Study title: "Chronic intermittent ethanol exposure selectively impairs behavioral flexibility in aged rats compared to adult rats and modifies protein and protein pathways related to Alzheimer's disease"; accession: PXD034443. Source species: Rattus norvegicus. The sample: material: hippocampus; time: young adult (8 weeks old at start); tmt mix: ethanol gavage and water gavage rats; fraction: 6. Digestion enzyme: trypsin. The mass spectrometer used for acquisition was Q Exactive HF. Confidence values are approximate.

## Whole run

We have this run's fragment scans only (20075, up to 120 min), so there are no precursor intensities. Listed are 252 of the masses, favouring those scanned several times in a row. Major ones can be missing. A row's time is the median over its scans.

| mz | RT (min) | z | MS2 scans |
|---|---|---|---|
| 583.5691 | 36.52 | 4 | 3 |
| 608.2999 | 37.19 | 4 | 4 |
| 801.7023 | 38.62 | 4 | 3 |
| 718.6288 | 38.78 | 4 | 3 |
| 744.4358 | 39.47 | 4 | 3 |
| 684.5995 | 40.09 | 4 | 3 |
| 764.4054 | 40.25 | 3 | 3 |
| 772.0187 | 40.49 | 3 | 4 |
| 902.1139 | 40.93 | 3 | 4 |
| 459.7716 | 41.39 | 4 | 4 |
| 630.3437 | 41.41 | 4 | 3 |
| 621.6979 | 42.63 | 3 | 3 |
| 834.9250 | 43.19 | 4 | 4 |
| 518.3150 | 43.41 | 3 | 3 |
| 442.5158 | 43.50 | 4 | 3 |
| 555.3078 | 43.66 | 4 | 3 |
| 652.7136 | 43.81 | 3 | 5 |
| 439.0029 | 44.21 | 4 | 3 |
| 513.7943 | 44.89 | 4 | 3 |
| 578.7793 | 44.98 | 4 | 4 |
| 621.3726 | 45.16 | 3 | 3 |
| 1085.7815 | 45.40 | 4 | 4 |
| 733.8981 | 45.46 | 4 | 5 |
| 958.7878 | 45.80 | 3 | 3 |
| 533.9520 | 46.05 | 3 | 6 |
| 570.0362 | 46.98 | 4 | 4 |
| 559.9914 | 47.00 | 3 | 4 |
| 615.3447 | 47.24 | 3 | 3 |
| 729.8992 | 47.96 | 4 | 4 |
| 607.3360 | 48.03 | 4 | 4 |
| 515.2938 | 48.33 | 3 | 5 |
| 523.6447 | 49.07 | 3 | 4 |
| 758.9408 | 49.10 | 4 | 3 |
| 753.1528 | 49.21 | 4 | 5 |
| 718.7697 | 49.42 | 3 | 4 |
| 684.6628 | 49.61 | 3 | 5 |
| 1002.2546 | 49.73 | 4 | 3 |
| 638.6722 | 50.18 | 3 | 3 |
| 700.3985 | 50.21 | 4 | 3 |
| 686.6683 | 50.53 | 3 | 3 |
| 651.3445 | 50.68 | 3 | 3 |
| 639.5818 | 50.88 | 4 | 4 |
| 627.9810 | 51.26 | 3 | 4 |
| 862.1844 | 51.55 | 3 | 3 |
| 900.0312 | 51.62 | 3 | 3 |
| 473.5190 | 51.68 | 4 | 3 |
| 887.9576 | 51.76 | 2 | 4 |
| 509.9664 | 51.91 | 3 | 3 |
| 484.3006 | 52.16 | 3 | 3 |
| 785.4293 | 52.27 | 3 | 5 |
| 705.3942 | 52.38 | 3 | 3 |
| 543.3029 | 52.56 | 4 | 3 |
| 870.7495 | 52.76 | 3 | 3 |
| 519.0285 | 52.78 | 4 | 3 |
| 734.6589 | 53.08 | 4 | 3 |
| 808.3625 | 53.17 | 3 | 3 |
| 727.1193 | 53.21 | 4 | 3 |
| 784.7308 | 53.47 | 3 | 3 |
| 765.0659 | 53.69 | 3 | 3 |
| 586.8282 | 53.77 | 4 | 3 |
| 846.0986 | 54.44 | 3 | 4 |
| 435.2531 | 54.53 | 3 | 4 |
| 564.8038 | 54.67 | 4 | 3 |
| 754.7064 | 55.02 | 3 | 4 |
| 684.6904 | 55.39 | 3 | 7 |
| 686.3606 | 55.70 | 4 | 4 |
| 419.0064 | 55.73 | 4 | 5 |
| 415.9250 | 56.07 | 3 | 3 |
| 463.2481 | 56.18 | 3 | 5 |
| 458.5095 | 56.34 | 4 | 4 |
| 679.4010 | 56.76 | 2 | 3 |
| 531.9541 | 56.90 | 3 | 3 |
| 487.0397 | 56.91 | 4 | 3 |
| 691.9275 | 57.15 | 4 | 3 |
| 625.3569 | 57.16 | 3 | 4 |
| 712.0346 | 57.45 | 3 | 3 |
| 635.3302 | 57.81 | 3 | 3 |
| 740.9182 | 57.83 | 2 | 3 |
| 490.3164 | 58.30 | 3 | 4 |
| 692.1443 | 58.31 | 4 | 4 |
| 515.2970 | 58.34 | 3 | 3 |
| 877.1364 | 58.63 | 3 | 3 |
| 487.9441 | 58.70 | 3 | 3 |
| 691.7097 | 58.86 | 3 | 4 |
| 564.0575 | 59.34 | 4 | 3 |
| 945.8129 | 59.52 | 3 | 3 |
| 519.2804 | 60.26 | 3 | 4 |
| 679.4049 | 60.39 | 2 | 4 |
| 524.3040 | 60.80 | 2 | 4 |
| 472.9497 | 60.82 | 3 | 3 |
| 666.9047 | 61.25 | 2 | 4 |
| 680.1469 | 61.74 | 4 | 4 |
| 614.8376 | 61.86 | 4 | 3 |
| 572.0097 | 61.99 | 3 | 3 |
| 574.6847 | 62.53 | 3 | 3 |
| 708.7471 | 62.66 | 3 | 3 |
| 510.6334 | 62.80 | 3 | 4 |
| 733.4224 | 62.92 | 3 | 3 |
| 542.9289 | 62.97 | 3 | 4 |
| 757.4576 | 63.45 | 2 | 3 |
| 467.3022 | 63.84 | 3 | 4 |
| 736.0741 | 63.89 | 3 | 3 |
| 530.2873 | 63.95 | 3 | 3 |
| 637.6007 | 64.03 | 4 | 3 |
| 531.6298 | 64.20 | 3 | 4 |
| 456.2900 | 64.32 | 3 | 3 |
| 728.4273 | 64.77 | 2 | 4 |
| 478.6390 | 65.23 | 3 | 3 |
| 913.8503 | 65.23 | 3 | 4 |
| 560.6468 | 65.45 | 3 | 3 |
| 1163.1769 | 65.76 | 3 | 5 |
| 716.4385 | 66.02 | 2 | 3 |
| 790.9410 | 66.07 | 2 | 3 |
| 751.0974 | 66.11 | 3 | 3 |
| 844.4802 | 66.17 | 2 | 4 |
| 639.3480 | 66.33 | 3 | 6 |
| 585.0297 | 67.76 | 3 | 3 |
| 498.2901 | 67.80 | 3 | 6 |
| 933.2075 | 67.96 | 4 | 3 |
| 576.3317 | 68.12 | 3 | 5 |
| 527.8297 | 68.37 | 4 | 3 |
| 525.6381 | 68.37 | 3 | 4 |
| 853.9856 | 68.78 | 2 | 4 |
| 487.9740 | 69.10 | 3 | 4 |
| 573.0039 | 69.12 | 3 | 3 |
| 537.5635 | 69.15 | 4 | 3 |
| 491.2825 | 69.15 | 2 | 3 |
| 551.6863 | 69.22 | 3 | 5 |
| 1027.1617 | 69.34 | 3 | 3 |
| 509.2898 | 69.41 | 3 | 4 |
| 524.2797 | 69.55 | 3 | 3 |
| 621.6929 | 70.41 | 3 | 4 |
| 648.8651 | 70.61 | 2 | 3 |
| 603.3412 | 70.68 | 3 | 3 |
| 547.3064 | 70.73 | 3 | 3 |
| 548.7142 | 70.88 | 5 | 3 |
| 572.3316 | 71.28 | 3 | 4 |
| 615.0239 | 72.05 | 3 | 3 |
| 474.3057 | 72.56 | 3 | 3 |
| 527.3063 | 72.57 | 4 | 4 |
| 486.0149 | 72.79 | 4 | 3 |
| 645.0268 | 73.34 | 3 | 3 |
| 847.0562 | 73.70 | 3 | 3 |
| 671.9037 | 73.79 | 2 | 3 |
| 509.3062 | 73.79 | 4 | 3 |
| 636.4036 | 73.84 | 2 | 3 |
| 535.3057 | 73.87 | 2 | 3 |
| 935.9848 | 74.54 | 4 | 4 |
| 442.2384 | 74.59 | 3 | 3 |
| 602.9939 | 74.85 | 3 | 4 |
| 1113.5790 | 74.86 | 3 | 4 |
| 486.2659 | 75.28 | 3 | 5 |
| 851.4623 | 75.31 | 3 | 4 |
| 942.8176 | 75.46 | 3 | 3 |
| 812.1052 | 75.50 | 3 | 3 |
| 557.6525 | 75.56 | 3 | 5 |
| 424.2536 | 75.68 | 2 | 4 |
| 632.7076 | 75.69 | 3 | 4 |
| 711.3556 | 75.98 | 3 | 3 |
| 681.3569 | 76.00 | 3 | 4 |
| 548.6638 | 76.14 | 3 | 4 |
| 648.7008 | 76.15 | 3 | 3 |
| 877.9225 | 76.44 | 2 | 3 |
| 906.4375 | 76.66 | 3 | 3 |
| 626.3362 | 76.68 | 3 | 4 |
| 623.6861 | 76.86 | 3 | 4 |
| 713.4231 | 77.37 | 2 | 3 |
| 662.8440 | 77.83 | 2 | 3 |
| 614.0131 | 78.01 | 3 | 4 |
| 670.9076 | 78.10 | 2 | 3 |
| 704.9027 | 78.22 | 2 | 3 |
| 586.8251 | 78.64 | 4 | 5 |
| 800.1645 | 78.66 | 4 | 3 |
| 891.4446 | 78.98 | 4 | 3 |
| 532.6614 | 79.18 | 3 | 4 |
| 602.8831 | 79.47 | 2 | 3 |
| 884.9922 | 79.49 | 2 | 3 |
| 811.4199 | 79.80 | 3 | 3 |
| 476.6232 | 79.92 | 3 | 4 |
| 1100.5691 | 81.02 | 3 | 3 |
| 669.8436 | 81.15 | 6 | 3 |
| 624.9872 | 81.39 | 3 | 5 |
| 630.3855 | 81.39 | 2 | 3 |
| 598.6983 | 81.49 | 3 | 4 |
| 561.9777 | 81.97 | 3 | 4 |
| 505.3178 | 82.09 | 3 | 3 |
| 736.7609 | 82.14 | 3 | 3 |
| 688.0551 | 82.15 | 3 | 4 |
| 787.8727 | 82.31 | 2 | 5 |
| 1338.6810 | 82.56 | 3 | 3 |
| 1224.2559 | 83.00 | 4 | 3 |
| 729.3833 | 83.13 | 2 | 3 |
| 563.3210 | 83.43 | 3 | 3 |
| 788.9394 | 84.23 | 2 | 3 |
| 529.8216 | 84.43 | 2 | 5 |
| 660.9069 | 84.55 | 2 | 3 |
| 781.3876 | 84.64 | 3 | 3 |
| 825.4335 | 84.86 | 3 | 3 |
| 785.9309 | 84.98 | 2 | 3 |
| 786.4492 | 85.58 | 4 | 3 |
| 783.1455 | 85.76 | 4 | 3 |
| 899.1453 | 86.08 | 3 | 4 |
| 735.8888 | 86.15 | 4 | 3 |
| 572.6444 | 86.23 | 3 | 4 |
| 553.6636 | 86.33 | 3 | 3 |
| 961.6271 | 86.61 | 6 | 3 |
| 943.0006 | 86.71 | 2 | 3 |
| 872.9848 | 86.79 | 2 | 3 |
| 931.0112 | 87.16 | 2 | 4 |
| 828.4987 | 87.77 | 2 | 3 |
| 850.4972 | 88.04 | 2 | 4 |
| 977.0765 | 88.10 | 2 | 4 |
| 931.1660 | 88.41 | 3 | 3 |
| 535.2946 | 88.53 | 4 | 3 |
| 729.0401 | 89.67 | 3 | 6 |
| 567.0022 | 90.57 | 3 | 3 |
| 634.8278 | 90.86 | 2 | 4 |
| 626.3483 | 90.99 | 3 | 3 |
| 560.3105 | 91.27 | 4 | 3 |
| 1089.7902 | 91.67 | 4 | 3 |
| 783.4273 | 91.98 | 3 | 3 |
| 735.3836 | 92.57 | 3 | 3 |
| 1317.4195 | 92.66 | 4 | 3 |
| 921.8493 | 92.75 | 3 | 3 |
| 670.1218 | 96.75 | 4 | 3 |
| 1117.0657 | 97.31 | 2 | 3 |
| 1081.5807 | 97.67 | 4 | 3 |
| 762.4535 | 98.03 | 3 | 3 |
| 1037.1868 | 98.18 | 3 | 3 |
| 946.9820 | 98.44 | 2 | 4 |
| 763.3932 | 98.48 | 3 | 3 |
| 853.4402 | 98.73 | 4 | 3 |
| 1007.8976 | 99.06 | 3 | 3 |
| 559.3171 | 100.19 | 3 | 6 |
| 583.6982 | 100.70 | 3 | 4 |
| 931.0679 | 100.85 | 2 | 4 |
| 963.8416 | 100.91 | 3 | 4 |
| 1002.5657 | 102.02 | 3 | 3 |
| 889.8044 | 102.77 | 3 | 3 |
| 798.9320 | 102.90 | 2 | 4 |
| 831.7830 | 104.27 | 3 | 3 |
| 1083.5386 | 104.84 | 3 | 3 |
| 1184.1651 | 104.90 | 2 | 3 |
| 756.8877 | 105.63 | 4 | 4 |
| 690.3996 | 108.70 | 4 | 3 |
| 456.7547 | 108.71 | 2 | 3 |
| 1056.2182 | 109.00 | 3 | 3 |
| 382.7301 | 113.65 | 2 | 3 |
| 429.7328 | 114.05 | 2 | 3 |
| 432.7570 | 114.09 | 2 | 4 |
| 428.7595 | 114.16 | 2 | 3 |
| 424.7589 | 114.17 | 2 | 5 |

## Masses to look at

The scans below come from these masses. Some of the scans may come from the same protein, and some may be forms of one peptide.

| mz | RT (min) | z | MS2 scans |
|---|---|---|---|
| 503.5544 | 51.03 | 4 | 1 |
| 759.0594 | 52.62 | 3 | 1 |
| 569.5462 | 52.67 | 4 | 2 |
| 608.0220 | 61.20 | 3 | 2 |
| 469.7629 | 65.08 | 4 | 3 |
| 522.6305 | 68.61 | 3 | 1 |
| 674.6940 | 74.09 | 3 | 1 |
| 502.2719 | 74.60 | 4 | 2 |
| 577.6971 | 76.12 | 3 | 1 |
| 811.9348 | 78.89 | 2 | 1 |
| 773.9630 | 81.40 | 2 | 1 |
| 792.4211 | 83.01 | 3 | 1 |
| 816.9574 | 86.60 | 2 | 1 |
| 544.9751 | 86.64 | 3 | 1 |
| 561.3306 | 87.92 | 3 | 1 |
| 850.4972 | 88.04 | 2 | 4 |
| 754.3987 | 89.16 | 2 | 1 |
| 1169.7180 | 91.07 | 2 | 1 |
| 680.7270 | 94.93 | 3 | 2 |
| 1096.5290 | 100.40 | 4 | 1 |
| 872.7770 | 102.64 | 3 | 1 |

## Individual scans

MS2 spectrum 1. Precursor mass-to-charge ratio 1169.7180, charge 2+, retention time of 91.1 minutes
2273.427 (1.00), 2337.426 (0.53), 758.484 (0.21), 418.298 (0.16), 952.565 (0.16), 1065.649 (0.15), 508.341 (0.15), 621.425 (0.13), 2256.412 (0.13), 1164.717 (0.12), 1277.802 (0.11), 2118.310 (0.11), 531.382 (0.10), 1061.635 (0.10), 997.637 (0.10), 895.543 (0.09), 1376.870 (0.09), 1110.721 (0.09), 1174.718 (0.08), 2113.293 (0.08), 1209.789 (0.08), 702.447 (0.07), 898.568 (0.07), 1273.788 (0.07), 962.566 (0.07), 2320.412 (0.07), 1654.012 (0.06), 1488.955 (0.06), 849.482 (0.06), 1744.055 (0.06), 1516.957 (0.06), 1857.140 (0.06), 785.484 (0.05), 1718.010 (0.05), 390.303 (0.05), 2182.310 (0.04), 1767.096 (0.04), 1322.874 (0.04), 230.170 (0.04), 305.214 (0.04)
Shortlist:
1. [TMTpro]-LLGNM[Oxidation]IVIVLGHHLGK[TMTpro]	99%
From: Hemoglobin subunit beta-1 (Hbb, P02091) (or a close relative)
Assigned peaks:
mz,ion
508.341,y2
621.425,y3
758.484,y4
895.543,y5
952.565,y6
1065.649,y7
1164.717,y8
1277.802,y9
1376.870,y10
418.298,b1
531.382,b2
702.447,b4
849.482,b5
962.566,b6
1061.635,b7
1174.718,b8
1273.788,b9
1718.010,b13
1744.055,y14-CH4SO
1857.140,y15-CH4SO
785.484,b5-CH4SO
898.568,b6-CH4SO
997.637,b7-CH4SO
1110.721,b8-CH4SO
1209.789,b9-CH4SO
1322.874,b10-CH4SO
1516.957,b12-CH4SO
1654.012,b13-CH4SO
1767.096,b14-CH4SO
390.303,a1
305.214,tag ion

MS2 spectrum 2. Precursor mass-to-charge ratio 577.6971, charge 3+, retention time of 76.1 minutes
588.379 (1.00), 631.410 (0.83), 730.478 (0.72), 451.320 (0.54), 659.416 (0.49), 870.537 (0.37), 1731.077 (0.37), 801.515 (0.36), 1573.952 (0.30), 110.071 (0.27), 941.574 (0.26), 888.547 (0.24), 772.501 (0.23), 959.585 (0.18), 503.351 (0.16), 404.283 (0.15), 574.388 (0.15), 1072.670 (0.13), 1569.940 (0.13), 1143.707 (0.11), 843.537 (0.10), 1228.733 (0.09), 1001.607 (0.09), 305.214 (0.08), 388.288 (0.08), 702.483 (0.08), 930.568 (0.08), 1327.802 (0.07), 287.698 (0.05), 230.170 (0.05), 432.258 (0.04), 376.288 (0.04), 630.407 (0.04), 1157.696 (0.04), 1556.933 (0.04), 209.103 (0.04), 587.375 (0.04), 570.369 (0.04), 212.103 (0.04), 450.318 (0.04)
Shortlist:
1. [TMTpro]-VVAGVASALAHK[TMTpro]	99%
From: Hemoglobin subunit beta-1 (Hbb, P02091) (or a close relative)
Assigned peaks:
mz,ion
451.320,y1
588.379,y2
659.416,y3
772.501,y4
843.537,y5
930.568,y6
1001.607,y7
1157.696,y9
1228.733,y10
1327.802,y11
404.283,b1
503.351,b2
574.388,b3
631.410,b4
730.478,b5
801.515,b6
888.547,b7
959.585,b8
1072.670,b9
1143.707,b10
570.369,y2-H2O
870.537,b7-H2O
941.574,b8-H2O
376.288,a1
702.483,a5
1731.077,precursor
209.103,AH internal
110.071,immonium H
305.214,tag ion

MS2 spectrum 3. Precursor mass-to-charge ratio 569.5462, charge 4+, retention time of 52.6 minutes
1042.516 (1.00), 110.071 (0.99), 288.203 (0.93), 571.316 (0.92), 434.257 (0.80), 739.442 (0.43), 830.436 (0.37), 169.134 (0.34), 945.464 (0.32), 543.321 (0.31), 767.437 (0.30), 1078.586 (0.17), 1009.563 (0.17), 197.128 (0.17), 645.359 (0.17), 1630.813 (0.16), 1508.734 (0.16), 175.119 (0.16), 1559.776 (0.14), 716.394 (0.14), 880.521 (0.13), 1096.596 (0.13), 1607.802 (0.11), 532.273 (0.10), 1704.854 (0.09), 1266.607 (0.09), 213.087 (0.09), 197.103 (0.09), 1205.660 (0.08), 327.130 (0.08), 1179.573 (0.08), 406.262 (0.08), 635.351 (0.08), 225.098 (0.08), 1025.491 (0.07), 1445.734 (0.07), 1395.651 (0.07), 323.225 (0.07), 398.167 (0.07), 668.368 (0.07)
Shortlist:
1. [TMTpro]-EHPVIESHPDNALEDLR	99%
From: NEDD8-activating enzyme E1 regulatory subunit (Nae1, A1L122)
Assigned peaks:
mz,ion
175.119,y1
288.203,y2
532.273,y4
645.359,y5
716.394,y6
830.436,y7
945.464,y8
1042.516,y9
1179.573,y10
1266.607,y11
1395.651,y12
1508.734,y13
1607.802,y14
1704.854,y15
434.257,b1
571.316,b2
668.368,b3
767.437,b4
880.521,b5
1009.563,b6
1096.596,b7
1445.734,b10
1559.776,b11
1630.813,b12
1025.491,y9-NH3
1078.586,b7-H2O
406.262,a1
543.321,a2
739.442,a4
169.134,PV-CO internal
197.103,SH-CO internal
197.128,PV internal
213.087,PD internal
225.098,SH internal
327.130,PDN internal
398.167,PDNA internal
110.071,immonium H

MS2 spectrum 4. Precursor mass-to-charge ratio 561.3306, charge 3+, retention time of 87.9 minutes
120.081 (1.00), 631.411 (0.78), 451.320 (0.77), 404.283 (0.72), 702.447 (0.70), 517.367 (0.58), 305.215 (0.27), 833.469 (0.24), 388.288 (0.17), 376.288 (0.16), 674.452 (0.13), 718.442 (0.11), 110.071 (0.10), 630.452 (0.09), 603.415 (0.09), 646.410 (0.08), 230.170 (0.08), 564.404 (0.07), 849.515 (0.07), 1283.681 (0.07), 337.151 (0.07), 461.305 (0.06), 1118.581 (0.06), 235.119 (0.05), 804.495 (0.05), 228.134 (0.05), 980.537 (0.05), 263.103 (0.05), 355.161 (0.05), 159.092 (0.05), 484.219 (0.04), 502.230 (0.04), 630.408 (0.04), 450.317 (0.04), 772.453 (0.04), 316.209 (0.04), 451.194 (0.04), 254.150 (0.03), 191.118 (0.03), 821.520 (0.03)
Shortlist:
1. [TMTpro]-VINAFDD[Dehydrated]GLK[TMTpro]	65%
2. [TMTpro]-VINAFD[Dehydrated]DGLK[TMTpro]	10%
3. other	25%
The site of the modification is ambiguous.
From: Hemoglobin subunit beta-1 (Hbb, P02091) (or a close relative), if the peptide is right
Assigned peaks for the first candidate:
mz,ion
451.320,y1
564.404,y2
718.442,y4
833.469,y5
980.537,y6
404.283,b1
517.367,b2
631.411,b3
702.447,b4
849.515,b5
1118.581,b8
376.288,a1
603.415,a3
674.452,a4
821.520,a5
228.134,IN internal
263.103,FD internal
120.081,immonium F
305.215,tag ion

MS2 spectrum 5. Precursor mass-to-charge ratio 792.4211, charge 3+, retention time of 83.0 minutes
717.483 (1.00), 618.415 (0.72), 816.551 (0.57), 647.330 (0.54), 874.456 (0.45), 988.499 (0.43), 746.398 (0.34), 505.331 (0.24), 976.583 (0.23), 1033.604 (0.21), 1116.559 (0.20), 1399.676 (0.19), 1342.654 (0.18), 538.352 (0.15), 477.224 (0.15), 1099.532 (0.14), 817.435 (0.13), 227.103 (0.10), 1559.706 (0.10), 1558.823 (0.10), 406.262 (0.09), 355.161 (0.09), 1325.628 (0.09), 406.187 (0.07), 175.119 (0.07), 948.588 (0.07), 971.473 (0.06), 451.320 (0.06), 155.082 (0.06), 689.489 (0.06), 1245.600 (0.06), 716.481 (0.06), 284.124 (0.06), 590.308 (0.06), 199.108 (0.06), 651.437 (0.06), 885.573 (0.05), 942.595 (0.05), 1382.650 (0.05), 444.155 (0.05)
Shortlist:
1. [TMTpro]-TVLVVC[Carbamidomethyl]GPEQNGAVGLAC[Carbamidomethyl]AR	99%
From: NADH dehydrogenase [ubiquinone] 1 alpha subcomplex subunit 13 (Yjefn3, A0ABK0LD16)
Assigned peaks:
mz,ion
175.119,y1
406.187,y3
477.224,y4
590.308,y5
647.330,y6
746.398,y7
817.435,y8
874.456,y9
988.499,y10
1116.559,y11
1245.600,y12
1342.654,y13
1399.676,y14
1559.706,y15
406.262,b1
505.331,b2
618.415,b3
717.483,b4
816.551,b5
976.583,b6
1033.604,b7
1558.823,b12
971.473,y10-NH3
1099.532,y11-NH3
1325.628,y13-NH3
1382.650,y14-NH3
689.489,a4
948.588,a6
155.082,GP internal
199.108,PE-CO internal
227.103,PE internal
284.124,GPE internal
355.161,PEQ internal
444.155,C[Carbamidomethyl]GPE internal

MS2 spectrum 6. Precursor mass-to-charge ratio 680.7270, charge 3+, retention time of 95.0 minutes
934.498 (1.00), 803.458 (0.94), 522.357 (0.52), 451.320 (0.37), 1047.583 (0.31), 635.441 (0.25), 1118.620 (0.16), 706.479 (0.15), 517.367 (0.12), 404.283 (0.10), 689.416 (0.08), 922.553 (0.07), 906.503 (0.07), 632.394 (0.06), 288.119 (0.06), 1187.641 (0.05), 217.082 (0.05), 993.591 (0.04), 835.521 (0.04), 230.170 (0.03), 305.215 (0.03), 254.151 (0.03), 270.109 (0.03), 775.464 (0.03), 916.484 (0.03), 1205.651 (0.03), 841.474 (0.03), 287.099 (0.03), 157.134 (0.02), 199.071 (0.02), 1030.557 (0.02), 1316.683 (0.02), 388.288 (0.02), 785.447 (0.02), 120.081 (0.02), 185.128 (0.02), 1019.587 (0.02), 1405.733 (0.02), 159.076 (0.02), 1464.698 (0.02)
Shortlist:
1. [TMTpro]-VLN[Deamidated]GNMLASEALAK[TMTpro]	99%
From: inositol-1,4-bisphosphate 1-phosphatase (Inpp1, A0ABK0LV86)
Assigned peaks:
mz,ion
451.320,y1
522.357,y2
635.441,y3
706.479,y4
835.521,y5
922.553,y6
993.591,y7
404.283,b1
517.367,b2
632.394,b3
689.416,b4
803.458,b5
934.498,b6
1047.583,b7
1118.620,b8
1205.651,b9
1405.733,b11
785.447,b5-H2O
916.484,b6-H2O
1030.557,b7-NH3
1187.641,b9-H2O
1316.683,b10-H2O
775.464,a5
906.503,a6
1019.587,a7
157.134,LA-CO internal
159.076,AS internal
185.128,LA internal
199.071,SE-H2O internal
217.082,SE internal
270.109,ASE-H2O internal
287.099,N[Deamidated]GN internal
288.119,ASE internal
305.215,tag ion

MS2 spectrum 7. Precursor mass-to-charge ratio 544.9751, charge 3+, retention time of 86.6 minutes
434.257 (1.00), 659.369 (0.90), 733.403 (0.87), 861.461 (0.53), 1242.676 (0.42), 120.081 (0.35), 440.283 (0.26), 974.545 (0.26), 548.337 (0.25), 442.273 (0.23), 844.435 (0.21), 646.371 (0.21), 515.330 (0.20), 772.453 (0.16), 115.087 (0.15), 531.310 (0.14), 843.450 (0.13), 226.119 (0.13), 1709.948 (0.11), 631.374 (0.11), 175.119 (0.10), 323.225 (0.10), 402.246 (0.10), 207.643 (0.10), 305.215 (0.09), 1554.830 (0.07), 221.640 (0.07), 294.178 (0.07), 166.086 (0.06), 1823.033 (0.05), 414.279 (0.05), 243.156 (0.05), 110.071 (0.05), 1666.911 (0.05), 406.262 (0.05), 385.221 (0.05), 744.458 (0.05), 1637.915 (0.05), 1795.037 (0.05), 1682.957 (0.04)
Shortlist:
1. [TMTpro]-EPQLQSMLNLR	99%
From: Protein TANC1 (Tanc1, Q6F6B3)
Assigned peaks:
mz,ion
175.119,y1
402.246,y3
515.330,y4
646.371,y5
733.403,y6
861.461,y7
974.545,y8
434.257,b1
531.310,b2
659.369,b3
772.453,b4
385.221,y3-NH3
843.450,y7-H2O
844.435,y7-NH3
406.262,a1
631.374,a3
744.458,a4
226.119,PQ internal
305.215,tag ion

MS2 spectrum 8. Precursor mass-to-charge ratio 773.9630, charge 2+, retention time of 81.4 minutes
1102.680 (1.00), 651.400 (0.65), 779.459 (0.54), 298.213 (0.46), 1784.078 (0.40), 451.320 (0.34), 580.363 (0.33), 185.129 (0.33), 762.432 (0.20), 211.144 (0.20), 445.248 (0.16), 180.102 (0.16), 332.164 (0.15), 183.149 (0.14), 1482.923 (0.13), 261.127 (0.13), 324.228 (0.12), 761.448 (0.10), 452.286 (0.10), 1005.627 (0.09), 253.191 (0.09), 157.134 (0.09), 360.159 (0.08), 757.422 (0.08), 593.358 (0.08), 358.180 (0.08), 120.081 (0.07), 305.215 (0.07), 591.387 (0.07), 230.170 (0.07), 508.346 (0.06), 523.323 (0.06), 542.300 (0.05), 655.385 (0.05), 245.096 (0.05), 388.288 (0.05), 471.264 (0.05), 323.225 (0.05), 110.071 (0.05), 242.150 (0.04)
Shortlist:
1. IALM[Oxidation]PLLQAEK[TMTpro]	99%
From: NADH dehydrogenase [ubiquinone] 1 alpha subcomplex subunit 13 (Yjefn3, A0ABK0LD16)
Assigned peaks:
mz,ion
451.320,y1
580.363,y2
651.400,y3
779.459,y4
1005.627,y6
1102.680,y7
185.129,b2
298.213,b3
445.248,b4
542.300,b5
655.385,b6
761.448,y4-H2O
762.432,y4-NH3
591.387,b6-CH4SO
157.134,a2
183.149,PL-CO internal
211.144,PL internal
242.150,LQ internal
245.096,M[Oxidation]P internal
261.127,LM[Oxidation] internal
324.228,PLL internal
332.164,ALM[Oxidation] internal
358.180,LM[Oxidation]P internal
452.286,PLLQ internal
471.264,LM[Oxidation]PL internal
523.323,PLLQA internal
305.215,tag ion

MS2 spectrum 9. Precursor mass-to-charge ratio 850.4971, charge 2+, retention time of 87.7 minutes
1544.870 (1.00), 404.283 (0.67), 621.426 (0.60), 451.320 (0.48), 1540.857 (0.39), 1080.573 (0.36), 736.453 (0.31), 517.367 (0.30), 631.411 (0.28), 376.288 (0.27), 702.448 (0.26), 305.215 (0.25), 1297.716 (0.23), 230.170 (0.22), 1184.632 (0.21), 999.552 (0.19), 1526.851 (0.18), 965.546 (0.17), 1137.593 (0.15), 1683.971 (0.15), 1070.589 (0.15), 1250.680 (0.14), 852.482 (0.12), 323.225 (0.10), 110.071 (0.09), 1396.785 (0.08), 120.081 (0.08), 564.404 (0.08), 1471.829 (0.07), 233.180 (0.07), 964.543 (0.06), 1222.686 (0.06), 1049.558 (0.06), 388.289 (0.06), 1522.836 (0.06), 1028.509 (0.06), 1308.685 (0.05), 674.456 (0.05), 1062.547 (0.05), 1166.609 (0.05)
Shortlist:
1. [TMTpro]-VINAFDDGLK[TMTpro]	99%
From: Hemoglobin subunit beta-1 (Hbb, P02091) (or a close relative)
Assigned peaks:
mz,ion
451.320,y1
564.404,y2
621.426,y3
736.453,y4
404.283,b1
517.367,b2
631.411,b3
702.448,b4
964.543,b6
1166.609,y8-NH3
1062.547,b7-NH3
376.288,a1
674.456,a4
120.081,immonium F
305.215,tag ion

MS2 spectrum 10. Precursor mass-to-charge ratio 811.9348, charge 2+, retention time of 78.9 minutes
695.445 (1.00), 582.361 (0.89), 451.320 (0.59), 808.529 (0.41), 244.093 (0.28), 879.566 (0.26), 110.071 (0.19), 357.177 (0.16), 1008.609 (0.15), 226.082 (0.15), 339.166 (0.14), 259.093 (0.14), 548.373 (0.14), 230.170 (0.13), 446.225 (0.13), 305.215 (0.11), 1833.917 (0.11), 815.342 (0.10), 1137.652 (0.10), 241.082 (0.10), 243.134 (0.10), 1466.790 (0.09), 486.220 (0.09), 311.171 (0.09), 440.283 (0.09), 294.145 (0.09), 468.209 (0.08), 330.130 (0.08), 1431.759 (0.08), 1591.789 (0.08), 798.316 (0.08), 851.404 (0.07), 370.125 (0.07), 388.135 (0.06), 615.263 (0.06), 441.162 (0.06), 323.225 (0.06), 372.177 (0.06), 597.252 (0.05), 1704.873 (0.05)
Shortlist:
1. ENLEEEAIIMK[TMTpro]	99%
From: NADH dehydrogenase [ubiquinone] 1 alpha subcomplex subunit 13 (Yjefn3, A0ABK0LD16)
Assigned peaks:
mz,ion
451.320,y1
582.361,y2
695.445,y3
808.529,y4
879.566,y5
440.283,y5²⁺
1008.609,y6
1137.652,y7
244.093,b2
357.177,b3
486.220,b4
615.263,b5
815.342,b7
226.082,b2-H2O
339.166,b3-H2O
468.209,b4-H2O
597.252,b5-H2O
798.316,b7-NH3
241.082,EE-H2O internal
243.134,LE internal
259.093,EE internal
330.130,EEA internal
370.125,EEE-H2O internal
372.177,LEE internal
388.135,EEE internal
305.215,tag ion

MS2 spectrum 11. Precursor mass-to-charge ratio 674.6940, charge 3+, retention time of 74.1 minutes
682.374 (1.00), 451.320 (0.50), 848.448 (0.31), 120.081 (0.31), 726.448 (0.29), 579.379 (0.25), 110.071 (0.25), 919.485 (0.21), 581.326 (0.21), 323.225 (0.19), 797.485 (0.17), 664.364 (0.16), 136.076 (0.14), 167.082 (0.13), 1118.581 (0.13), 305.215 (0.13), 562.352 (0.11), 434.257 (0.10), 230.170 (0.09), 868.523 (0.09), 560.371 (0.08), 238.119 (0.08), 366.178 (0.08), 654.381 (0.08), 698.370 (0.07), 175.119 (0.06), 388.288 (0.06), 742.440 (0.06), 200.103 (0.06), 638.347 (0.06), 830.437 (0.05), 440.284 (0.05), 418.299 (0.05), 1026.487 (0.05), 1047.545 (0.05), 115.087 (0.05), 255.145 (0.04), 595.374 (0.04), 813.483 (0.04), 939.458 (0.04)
Shortlist:
1. [TMTpro]-EFTP[Oxidation]C[Carbamidomethyl]AQAAFQK[TMTpro]	55%
2. other	45%
From: Hemoglobin subunit beta-1 (Hbb, P02091) (or a close relative), if the peptide is right
Assigned peaks:
mz,ion
451.320,y1
579.379,y2
726.448,y3
797.485,y4
868.523,y5
434.257,b1
581.326,b2
682.374,b3
1026.487,b6
562.352,y2-NH3
664.364,b3-H2O
654.381,a3
200.103,AQ internal
120.081,immonium F
305.215,tag ion

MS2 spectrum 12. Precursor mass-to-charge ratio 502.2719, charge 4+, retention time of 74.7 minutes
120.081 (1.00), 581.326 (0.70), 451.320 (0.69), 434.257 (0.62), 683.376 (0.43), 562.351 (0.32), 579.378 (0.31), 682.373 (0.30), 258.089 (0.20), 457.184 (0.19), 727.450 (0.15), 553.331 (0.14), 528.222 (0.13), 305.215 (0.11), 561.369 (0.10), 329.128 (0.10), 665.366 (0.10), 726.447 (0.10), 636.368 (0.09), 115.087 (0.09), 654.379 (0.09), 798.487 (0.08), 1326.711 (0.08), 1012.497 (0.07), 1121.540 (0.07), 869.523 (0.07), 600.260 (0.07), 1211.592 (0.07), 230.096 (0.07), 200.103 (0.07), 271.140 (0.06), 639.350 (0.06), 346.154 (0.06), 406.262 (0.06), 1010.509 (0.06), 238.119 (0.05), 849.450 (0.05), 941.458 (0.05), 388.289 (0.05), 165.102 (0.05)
Shortlist:
1. [TMTpro]-EFTPC[Carbamidomethyl]AQAAFQK[TMTpro]	99%
From: Hemoglobin subunit beta-1 (Hbb, P02091) (or a close relative)
Assigned peaks:
mz,ion
451.320,y1
579.378,y2
726.447,y3
434.257,b1
581.326,b2
682.373,b3
561.369,y2-H2O
562.351,y2-NH3
406.262,a1
553.331,a2
654.379,a3
200.103,AQ internal
230.096,PC[Carbamidomethyl]-CO internal
258.089,PC[Carbamidomethyl] internal
271.140,AQA internal
329.128,PC[Carbamidomethyl]A internal
457.184,PC[Carbamidomethyl]AQ internal
528.222,PC[Carbamidomethyl]AQA internal
120.081,immonium F
305.215,tag ion

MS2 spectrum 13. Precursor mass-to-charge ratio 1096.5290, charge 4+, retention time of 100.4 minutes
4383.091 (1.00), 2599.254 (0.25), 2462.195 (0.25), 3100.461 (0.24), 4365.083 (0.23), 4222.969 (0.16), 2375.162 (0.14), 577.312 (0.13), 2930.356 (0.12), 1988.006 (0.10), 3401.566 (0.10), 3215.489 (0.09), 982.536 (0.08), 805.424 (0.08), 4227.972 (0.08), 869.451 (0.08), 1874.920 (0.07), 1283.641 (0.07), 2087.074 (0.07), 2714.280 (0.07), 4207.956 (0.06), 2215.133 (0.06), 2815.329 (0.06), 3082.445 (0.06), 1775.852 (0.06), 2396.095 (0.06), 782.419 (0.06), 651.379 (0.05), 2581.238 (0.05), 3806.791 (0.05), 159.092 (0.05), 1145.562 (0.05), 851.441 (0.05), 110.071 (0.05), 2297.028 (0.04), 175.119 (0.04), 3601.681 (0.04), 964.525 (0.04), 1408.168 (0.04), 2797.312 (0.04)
Shortlist:
1. [TMTpro]-AQFMSLWDGLDTDHSC[Carbamidomethyl]QVIVMGATNRPQDLDSAIMR	99%
From: Outer mitochondrial transmembrane helix translocase (Atad1, Q505J9)
Assigned peaks:
mz,ion
175.119,y1
577.312,y5
805.424,y7
1145.562,y10
1775.852,y16
1874.920,y17
1988.006,y18
2087.074,y19
2215.133,y20
2375.162,y21
2462.195,y22
2599.254,y23
2714.280,y24
2815.329,y25
1408.168,y25²⁺
2930.356,y26
3100.461,y28
3215.489,y29
3401.566,y30
3601.681,y32
651.379,b3
782.419,b4
869.451,b5
982.536,b6
1283.641,b8
2297.028,b17
2396.095,b18
3082.445,b25
3806.791,b31
2581.238,y23-H2O
2797.312,y25-H2O
851.441,b5-H2O
964.525,b6-H2O
4383.091,precursor
110.071,immonium H
159.092,immonium W

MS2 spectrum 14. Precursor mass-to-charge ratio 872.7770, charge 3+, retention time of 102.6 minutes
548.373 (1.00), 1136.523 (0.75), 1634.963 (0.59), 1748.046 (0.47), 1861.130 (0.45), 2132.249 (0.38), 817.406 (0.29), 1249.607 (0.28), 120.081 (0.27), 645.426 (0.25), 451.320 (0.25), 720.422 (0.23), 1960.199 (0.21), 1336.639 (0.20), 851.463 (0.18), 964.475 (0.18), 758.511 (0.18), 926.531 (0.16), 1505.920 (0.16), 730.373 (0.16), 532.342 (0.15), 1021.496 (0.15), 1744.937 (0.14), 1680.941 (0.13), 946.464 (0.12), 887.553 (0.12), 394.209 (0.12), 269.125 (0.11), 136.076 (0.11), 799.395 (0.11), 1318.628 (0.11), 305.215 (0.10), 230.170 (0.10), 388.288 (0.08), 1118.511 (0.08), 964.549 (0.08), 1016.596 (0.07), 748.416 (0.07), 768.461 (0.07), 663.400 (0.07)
Shortlist:
1. [TMTpro]-YFDSFGDLSSASAIMGN[Deamidated]PK[TMTpro]	99%
From: Hemoglobin subunit beta-1 (Hbb, P02091) (or a close relative)
Assigned peaks:
mz,ion
451.320,y1
548.373,y2
663.400,y3
720.422,y4
851.463,y5
964.549,y6
730.373,b3
817.406,b4
964.475,b5
1021.496,b6
1136.523,b7
1249.607,b8
1336.639,b9
799.395,b4-H2O
946.464,b5-H2O
1118.511,b7-H2O
1318.628,b9-H2O
120.081,immonium F
136.076,immonium Y
305.215,tag ion

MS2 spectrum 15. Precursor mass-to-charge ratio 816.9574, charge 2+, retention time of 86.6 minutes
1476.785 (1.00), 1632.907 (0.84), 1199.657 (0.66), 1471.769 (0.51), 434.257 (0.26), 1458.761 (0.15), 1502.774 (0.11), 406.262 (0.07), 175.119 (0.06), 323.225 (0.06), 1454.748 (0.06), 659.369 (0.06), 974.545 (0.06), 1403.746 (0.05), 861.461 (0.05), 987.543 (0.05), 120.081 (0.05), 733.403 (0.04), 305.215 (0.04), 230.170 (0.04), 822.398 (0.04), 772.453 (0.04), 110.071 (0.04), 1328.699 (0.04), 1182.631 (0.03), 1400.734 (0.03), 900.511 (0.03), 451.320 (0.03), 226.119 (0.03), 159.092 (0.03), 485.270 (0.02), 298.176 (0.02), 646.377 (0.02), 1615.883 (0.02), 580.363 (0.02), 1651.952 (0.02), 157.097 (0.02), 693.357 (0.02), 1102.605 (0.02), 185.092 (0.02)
The same neutral mass as scan 7, in a different charge state and at about the same time. Shared peaks include that scan's b1, b3, b4, y1, y5, y6, y7 and y8.
Shortlist:
1. [TMTpro]-EPQLQSMLNLR	99%
From: Protein TANC1 (Tanc1, Q6F6B3)
Assigned peaks:
mz,ion
175.119,y1
646.377,y5
733.403,y6
861.461,y7
974.545,y8
1102.605,y9
1199.657,y10
434.257,b1
659.369,b3
772.453,b4
900.511,b5
987.543,b6
1182.631,y10-NH3
406.262,a1
1632.907,precursor
305.215,tag ion

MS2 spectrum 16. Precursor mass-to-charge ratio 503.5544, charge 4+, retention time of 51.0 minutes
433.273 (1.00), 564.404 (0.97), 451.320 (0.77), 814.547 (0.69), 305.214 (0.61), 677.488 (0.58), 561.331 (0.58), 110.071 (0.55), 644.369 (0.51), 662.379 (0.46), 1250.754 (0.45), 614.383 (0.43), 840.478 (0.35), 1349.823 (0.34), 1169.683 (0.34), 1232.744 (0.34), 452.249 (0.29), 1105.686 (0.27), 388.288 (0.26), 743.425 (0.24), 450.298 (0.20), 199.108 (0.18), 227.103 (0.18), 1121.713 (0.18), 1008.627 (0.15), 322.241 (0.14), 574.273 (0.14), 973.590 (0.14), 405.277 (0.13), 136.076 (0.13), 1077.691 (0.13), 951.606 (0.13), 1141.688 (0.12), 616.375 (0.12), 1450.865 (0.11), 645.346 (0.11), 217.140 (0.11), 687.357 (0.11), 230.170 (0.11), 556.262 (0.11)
Shortlist:
1. [TMTpro]-QQTVELGHHILK[TMTpro]	99%
From: Protein TANC1 (Tanc1, Q6F6B3)
Assigned peaks:
mz,ion
451.320,y1
564.404,y2
677.488,y3
814.547,y4
951.606,y5
1008.627,y6
1121.713,y7
1250.754,y8
1349.823,y9
1450.865,y10
433.273,b1
561.331,b2
662.379,b3
1232.744,y8-H2O
644.369,b3-H2O
645.346,b3-NH3
405.277,a1
110.071,immonium H
305.214,tag ion

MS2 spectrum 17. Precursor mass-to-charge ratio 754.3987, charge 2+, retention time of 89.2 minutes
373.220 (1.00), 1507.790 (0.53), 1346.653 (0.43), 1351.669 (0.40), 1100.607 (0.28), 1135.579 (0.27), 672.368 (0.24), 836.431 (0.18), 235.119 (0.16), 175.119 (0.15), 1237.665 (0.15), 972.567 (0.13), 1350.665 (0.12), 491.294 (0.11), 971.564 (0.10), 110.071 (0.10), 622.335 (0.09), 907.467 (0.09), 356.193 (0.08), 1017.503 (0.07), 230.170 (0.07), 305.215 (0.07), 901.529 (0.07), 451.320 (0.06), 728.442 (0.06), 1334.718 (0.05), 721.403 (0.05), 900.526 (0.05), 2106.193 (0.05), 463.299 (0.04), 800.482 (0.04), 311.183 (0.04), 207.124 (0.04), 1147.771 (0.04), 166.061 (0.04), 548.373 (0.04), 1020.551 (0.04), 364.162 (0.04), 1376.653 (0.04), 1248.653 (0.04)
Shortlist:
1. [TMTpro]-WMVDAIDPTR	99%
From: Outer mitochondrial transmembrane helix translocase (Atad1, Q505J9)
Assigned peaks:
mz,ion
175.119,y1
373.220,y3
672.368,y6
1017.503,y9
491.294,b1
622.335,b2
721.403,b3
836.431,b4
907.467,b5
1020.551,b6
1135.579,b7
356.193,y3-NH3
463.299,a1
1507.790,precursor
305.215,tag ion

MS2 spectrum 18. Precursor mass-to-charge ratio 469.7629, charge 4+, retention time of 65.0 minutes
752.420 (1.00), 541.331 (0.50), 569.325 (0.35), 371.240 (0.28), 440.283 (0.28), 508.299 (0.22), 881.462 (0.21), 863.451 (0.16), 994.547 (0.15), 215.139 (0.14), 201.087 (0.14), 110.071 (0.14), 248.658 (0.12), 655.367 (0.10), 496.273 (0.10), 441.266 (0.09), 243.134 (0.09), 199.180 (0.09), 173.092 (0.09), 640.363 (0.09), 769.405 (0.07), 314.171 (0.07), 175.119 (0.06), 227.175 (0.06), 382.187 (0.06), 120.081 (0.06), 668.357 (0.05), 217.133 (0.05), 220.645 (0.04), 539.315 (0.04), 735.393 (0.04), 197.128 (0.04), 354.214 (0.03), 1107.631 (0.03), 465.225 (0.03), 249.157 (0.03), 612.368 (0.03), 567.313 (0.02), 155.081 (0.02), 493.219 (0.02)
Shortlist:
1. [TMTpro]-TYAEILEPFHPVR	99%
From: NADH dehydrogenase [ubiquinone] 1 subunit C2 (Ndufc2, A6I691)
Assigned peaks:
mz,ion
175.119,y1
371.240,y3
508.299,y4
655.367,y5
752.420,y6
881.462,y7
994.547,y8
1107.631,y9
569.325,b2
640.363,b3
769.405,b4
354.214,y3-NH3
735.393,y6-NH3
863.451,y7-H2O
541.331,a2
612.368,a3
173.092,AE-CO internal
197.128,PV internal
199.180,IL-CO internal
201.087,AE internal
215.139,EI-CO internal
227.175,IL internal
243.134,EI internal
314.171,AEI internal
382.187,PFH internal
110.071,immonium H
120.081,immonium F

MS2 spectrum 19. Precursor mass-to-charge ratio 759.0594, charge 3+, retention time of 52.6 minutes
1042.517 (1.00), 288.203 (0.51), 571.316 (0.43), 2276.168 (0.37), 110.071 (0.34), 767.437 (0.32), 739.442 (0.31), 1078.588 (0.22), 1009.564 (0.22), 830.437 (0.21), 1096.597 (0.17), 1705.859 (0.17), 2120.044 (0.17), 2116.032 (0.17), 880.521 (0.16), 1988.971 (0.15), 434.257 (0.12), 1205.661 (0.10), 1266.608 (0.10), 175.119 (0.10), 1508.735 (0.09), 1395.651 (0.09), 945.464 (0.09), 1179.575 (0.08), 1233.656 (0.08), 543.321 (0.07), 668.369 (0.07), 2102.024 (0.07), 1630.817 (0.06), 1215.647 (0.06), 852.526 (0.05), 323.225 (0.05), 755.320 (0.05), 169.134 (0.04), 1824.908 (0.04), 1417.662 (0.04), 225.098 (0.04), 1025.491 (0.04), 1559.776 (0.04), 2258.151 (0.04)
The same neutral mass as scan 3, at another charge and at about the same time. Recurring here: scan 3's y2, y7, y8, y9, y10, y11, y12 and y13.
Shortlist:
1. [TMTpro]-EHPVIESHPDNALEDLR	99%
From: NEDD8-activating enzyme E1 regulatory subunit (Nae1, A1L122)
Assigned peaks:
mz,ion
175.119,y1
288.203,y2
830.437,y7
945.464,y8
1042.517,y9
1179.575,y10
1266.608,y11
1395.651,y12
1508.735,y13
434.257,b1
571.316,b2
668.369,b3
767.437,b4
880.521,b5
1009.564,b6
1096.597,b7
1233.656,b8
1559.776,b11
1630.817,b12
1025.491,y9-NH3
1078.588,b7-H2O
1215.647,b8-H2O
543.321,a2
739.442,a4
852.526,a5
1205.661,a8
225.098,SH internal
110.071,immonium H

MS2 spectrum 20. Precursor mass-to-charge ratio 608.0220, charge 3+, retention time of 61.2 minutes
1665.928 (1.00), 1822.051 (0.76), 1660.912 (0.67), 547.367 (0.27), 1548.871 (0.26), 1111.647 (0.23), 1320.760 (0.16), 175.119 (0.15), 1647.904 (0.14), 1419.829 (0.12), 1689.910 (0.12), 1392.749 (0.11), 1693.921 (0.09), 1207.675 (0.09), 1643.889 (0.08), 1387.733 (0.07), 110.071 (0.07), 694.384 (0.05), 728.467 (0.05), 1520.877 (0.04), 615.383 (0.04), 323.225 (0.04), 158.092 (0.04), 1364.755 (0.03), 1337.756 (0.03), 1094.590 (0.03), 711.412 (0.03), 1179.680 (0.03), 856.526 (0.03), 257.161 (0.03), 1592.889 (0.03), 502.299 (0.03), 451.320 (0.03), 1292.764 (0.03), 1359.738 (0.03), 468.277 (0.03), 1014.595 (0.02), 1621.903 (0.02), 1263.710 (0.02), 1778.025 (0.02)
Shortlist:
1. [TMTpro]-YSRPGTQLLVEVR	99%
From: Aminomethyltransferase (Amt, Q5XI85)
Assigned peaks:
mz,ion
175.119,y1
502.299,y4
615.383,y5
728.467,y6
856.526,y7
1014.595,y9
1111.647,y10
468.277,b1
711.412,b3
1094.590,b7
1207.675,b8
1320.760,b9
1419.829,b10
1548.871,b11
158.092,y1-NH3
257.161,y2-NH3
1337.756,y12-NH3
694.384,b3-NH3
1179.680,a8
1292.764,a9
1520.877,a11
1822.051,precursor

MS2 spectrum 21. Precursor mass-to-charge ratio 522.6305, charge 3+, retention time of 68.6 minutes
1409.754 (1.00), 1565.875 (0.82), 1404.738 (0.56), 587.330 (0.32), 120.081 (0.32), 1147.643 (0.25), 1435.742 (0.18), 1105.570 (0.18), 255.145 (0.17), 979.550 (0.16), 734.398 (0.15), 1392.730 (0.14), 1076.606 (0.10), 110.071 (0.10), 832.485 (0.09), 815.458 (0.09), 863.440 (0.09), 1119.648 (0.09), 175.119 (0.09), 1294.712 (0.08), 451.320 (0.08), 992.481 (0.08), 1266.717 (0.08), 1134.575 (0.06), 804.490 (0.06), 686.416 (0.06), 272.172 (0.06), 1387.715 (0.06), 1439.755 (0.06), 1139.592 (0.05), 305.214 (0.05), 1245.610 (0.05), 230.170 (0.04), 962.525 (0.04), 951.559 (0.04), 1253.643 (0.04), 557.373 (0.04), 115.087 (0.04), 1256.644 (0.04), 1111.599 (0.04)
Shortlist:
1. [TMTpro]-RLEEFPAFPR	99%
From: Sorting nexin-15 (Snx15, Q4V896)
Assigned peaks:
mz,ion
175.119,y1
272.172,y2
587.330,y5
734.398,y6
863.440,y7
992.481,y8
1105.570,y9
832.485,b4
979.550,b5
1076.606,b6
1147.643,b7
1294.712,b8
255.145,y2-NH3
557.373,b2-NH3
686.416,b3-NH3
815.458,b4-NH3
962.525,b5-NH3
804.490,a4
951.559,a5
1119.648,a7
1266.717,a8
1565.875,precursor
120.081,immonium F
305.214,tag ion

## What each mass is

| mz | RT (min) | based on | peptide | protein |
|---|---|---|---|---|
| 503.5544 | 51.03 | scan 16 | [TMTpro]-QQTVELGHHILK[TMTpro] | Tanc1 |
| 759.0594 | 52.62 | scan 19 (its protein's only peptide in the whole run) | [TMTpro]-EHPVIESHPDNALEDLR | Nae1 (rests on one peptide) |
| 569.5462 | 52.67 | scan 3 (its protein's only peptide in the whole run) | [TMTpro]-EHPVIESHPDNALEDLR | Nae1 (rests on one peptide) |
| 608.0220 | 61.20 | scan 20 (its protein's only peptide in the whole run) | [TMTpro]-YSRPGTQLLVEVR | Amt (rests on one peptide) |
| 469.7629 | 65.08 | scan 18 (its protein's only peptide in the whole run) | [TMTpro]-TYAEILEPFHPVR | Ndufc2 (rests on one peptide) |
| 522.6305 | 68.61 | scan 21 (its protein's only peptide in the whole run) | [TMTpro]-RLEEFPAFPR | Snx15 (rests on one peptide) |
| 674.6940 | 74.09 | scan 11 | [TMTpro]-EFTP[Oxidation]C[Carbamidomethyl]AQAAFQK[TMTpro] (uncertain) | Hbb (or a close relative), if the peptide is right |
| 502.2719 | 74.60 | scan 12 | [TMTpro]-EFTPC[Carbamidomethyl]AQAAFQK[TMTpro] | Hbb (or a close relative) |
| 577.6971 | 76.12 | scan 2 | [TMTpro]-VVAGVASALAHK[TMTpro] | Hbb (or a close relative) |
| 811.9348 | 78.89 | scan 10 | ENLEEEAIIMK[TMTpro] | Yjefn3 |
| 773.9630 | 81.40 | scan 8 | IALM[Oxidation]PLLQAEK[TMTpro] | Yjefn3 |
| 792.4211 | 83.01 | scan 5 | [TMTpro]-TVLVVC[Carbamidomethyl]GPEQNGAVGLAC[Carbamidomethyl]AR | Yjefn3 |
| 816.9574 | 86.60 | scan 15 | [TMTpro]-EPQLQSMLNLR | Tanc1 |
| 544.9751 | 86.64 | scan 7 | [TMTpro]-EPQLQSMLNLR | Tanc1 |
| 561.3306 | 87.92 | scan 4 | [TMTpro]-VINAFDD[Dehydrated]GLK[TMTpro] (uncertain) | Hbb (or a close relative), if the peptide is right |
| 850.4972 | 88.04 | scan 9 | [TMTpro]-VINAFDDGLK[TMTpro] | Hbb (or a close relative) |
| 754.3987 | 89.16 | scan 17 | [TMTpro]-WMVDAIDPTR | Atad1 |
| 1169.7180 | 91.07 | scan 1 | [TMTpro]-LLGNM[Oxidation]IVIVLGHHLGK[TMTpro] | Hbb (or a close relative) |
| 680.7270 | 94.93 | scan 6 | [TMTpro]-VLN[Deamidated]GNMLASEALAK[TMTpro] | Inpp1 |
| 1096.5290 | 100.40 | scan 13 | [TMTpro]-AQFMSLWDGLDTDHSC[Carbamidomethyl]QVIVMGATNRPQDLDSAIMR | Atad1 |
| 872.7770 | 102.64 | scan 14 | [TMTpro]-YFDSFGDLSSASAIMGN[Deamidated]PK[TMTpro] | Hbb (or a close relative) |

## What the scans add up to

- Scans 1, 2, 9, 12 and 14: 5 peptides of Hemoglobin subunit beta-1 (Hbb, P02091). These scans cover residues 42-60, 68-77 and 106-145 of its 147 residues. 4 of the peptides could also come from a close relative. Scans 4 and 11 may belong here too.
- Scans 5, 8 and 10: 3 peptides of NADH dehydrogenase [ubiquinone] 1 alpha subcomplex subunit 13 (Yjefn3, A0ABK0LD16). These scans cover residues 69-79, 89-99 and 191-210 of its 312 residues.
- Scans 7, 15 and 16: 2 peptides of Protein TANC1 (Tanc1, Q6F6B3). These scans cover residues 535-545 and 847-858 of its 1849 residues.
- Scans 13 and 17: 2 peptides of Outer mitochondrial transmembrane helix translocase (Atad1, Q505J9). These scans cover residues 36-45 and 214-249 of its 361 residues.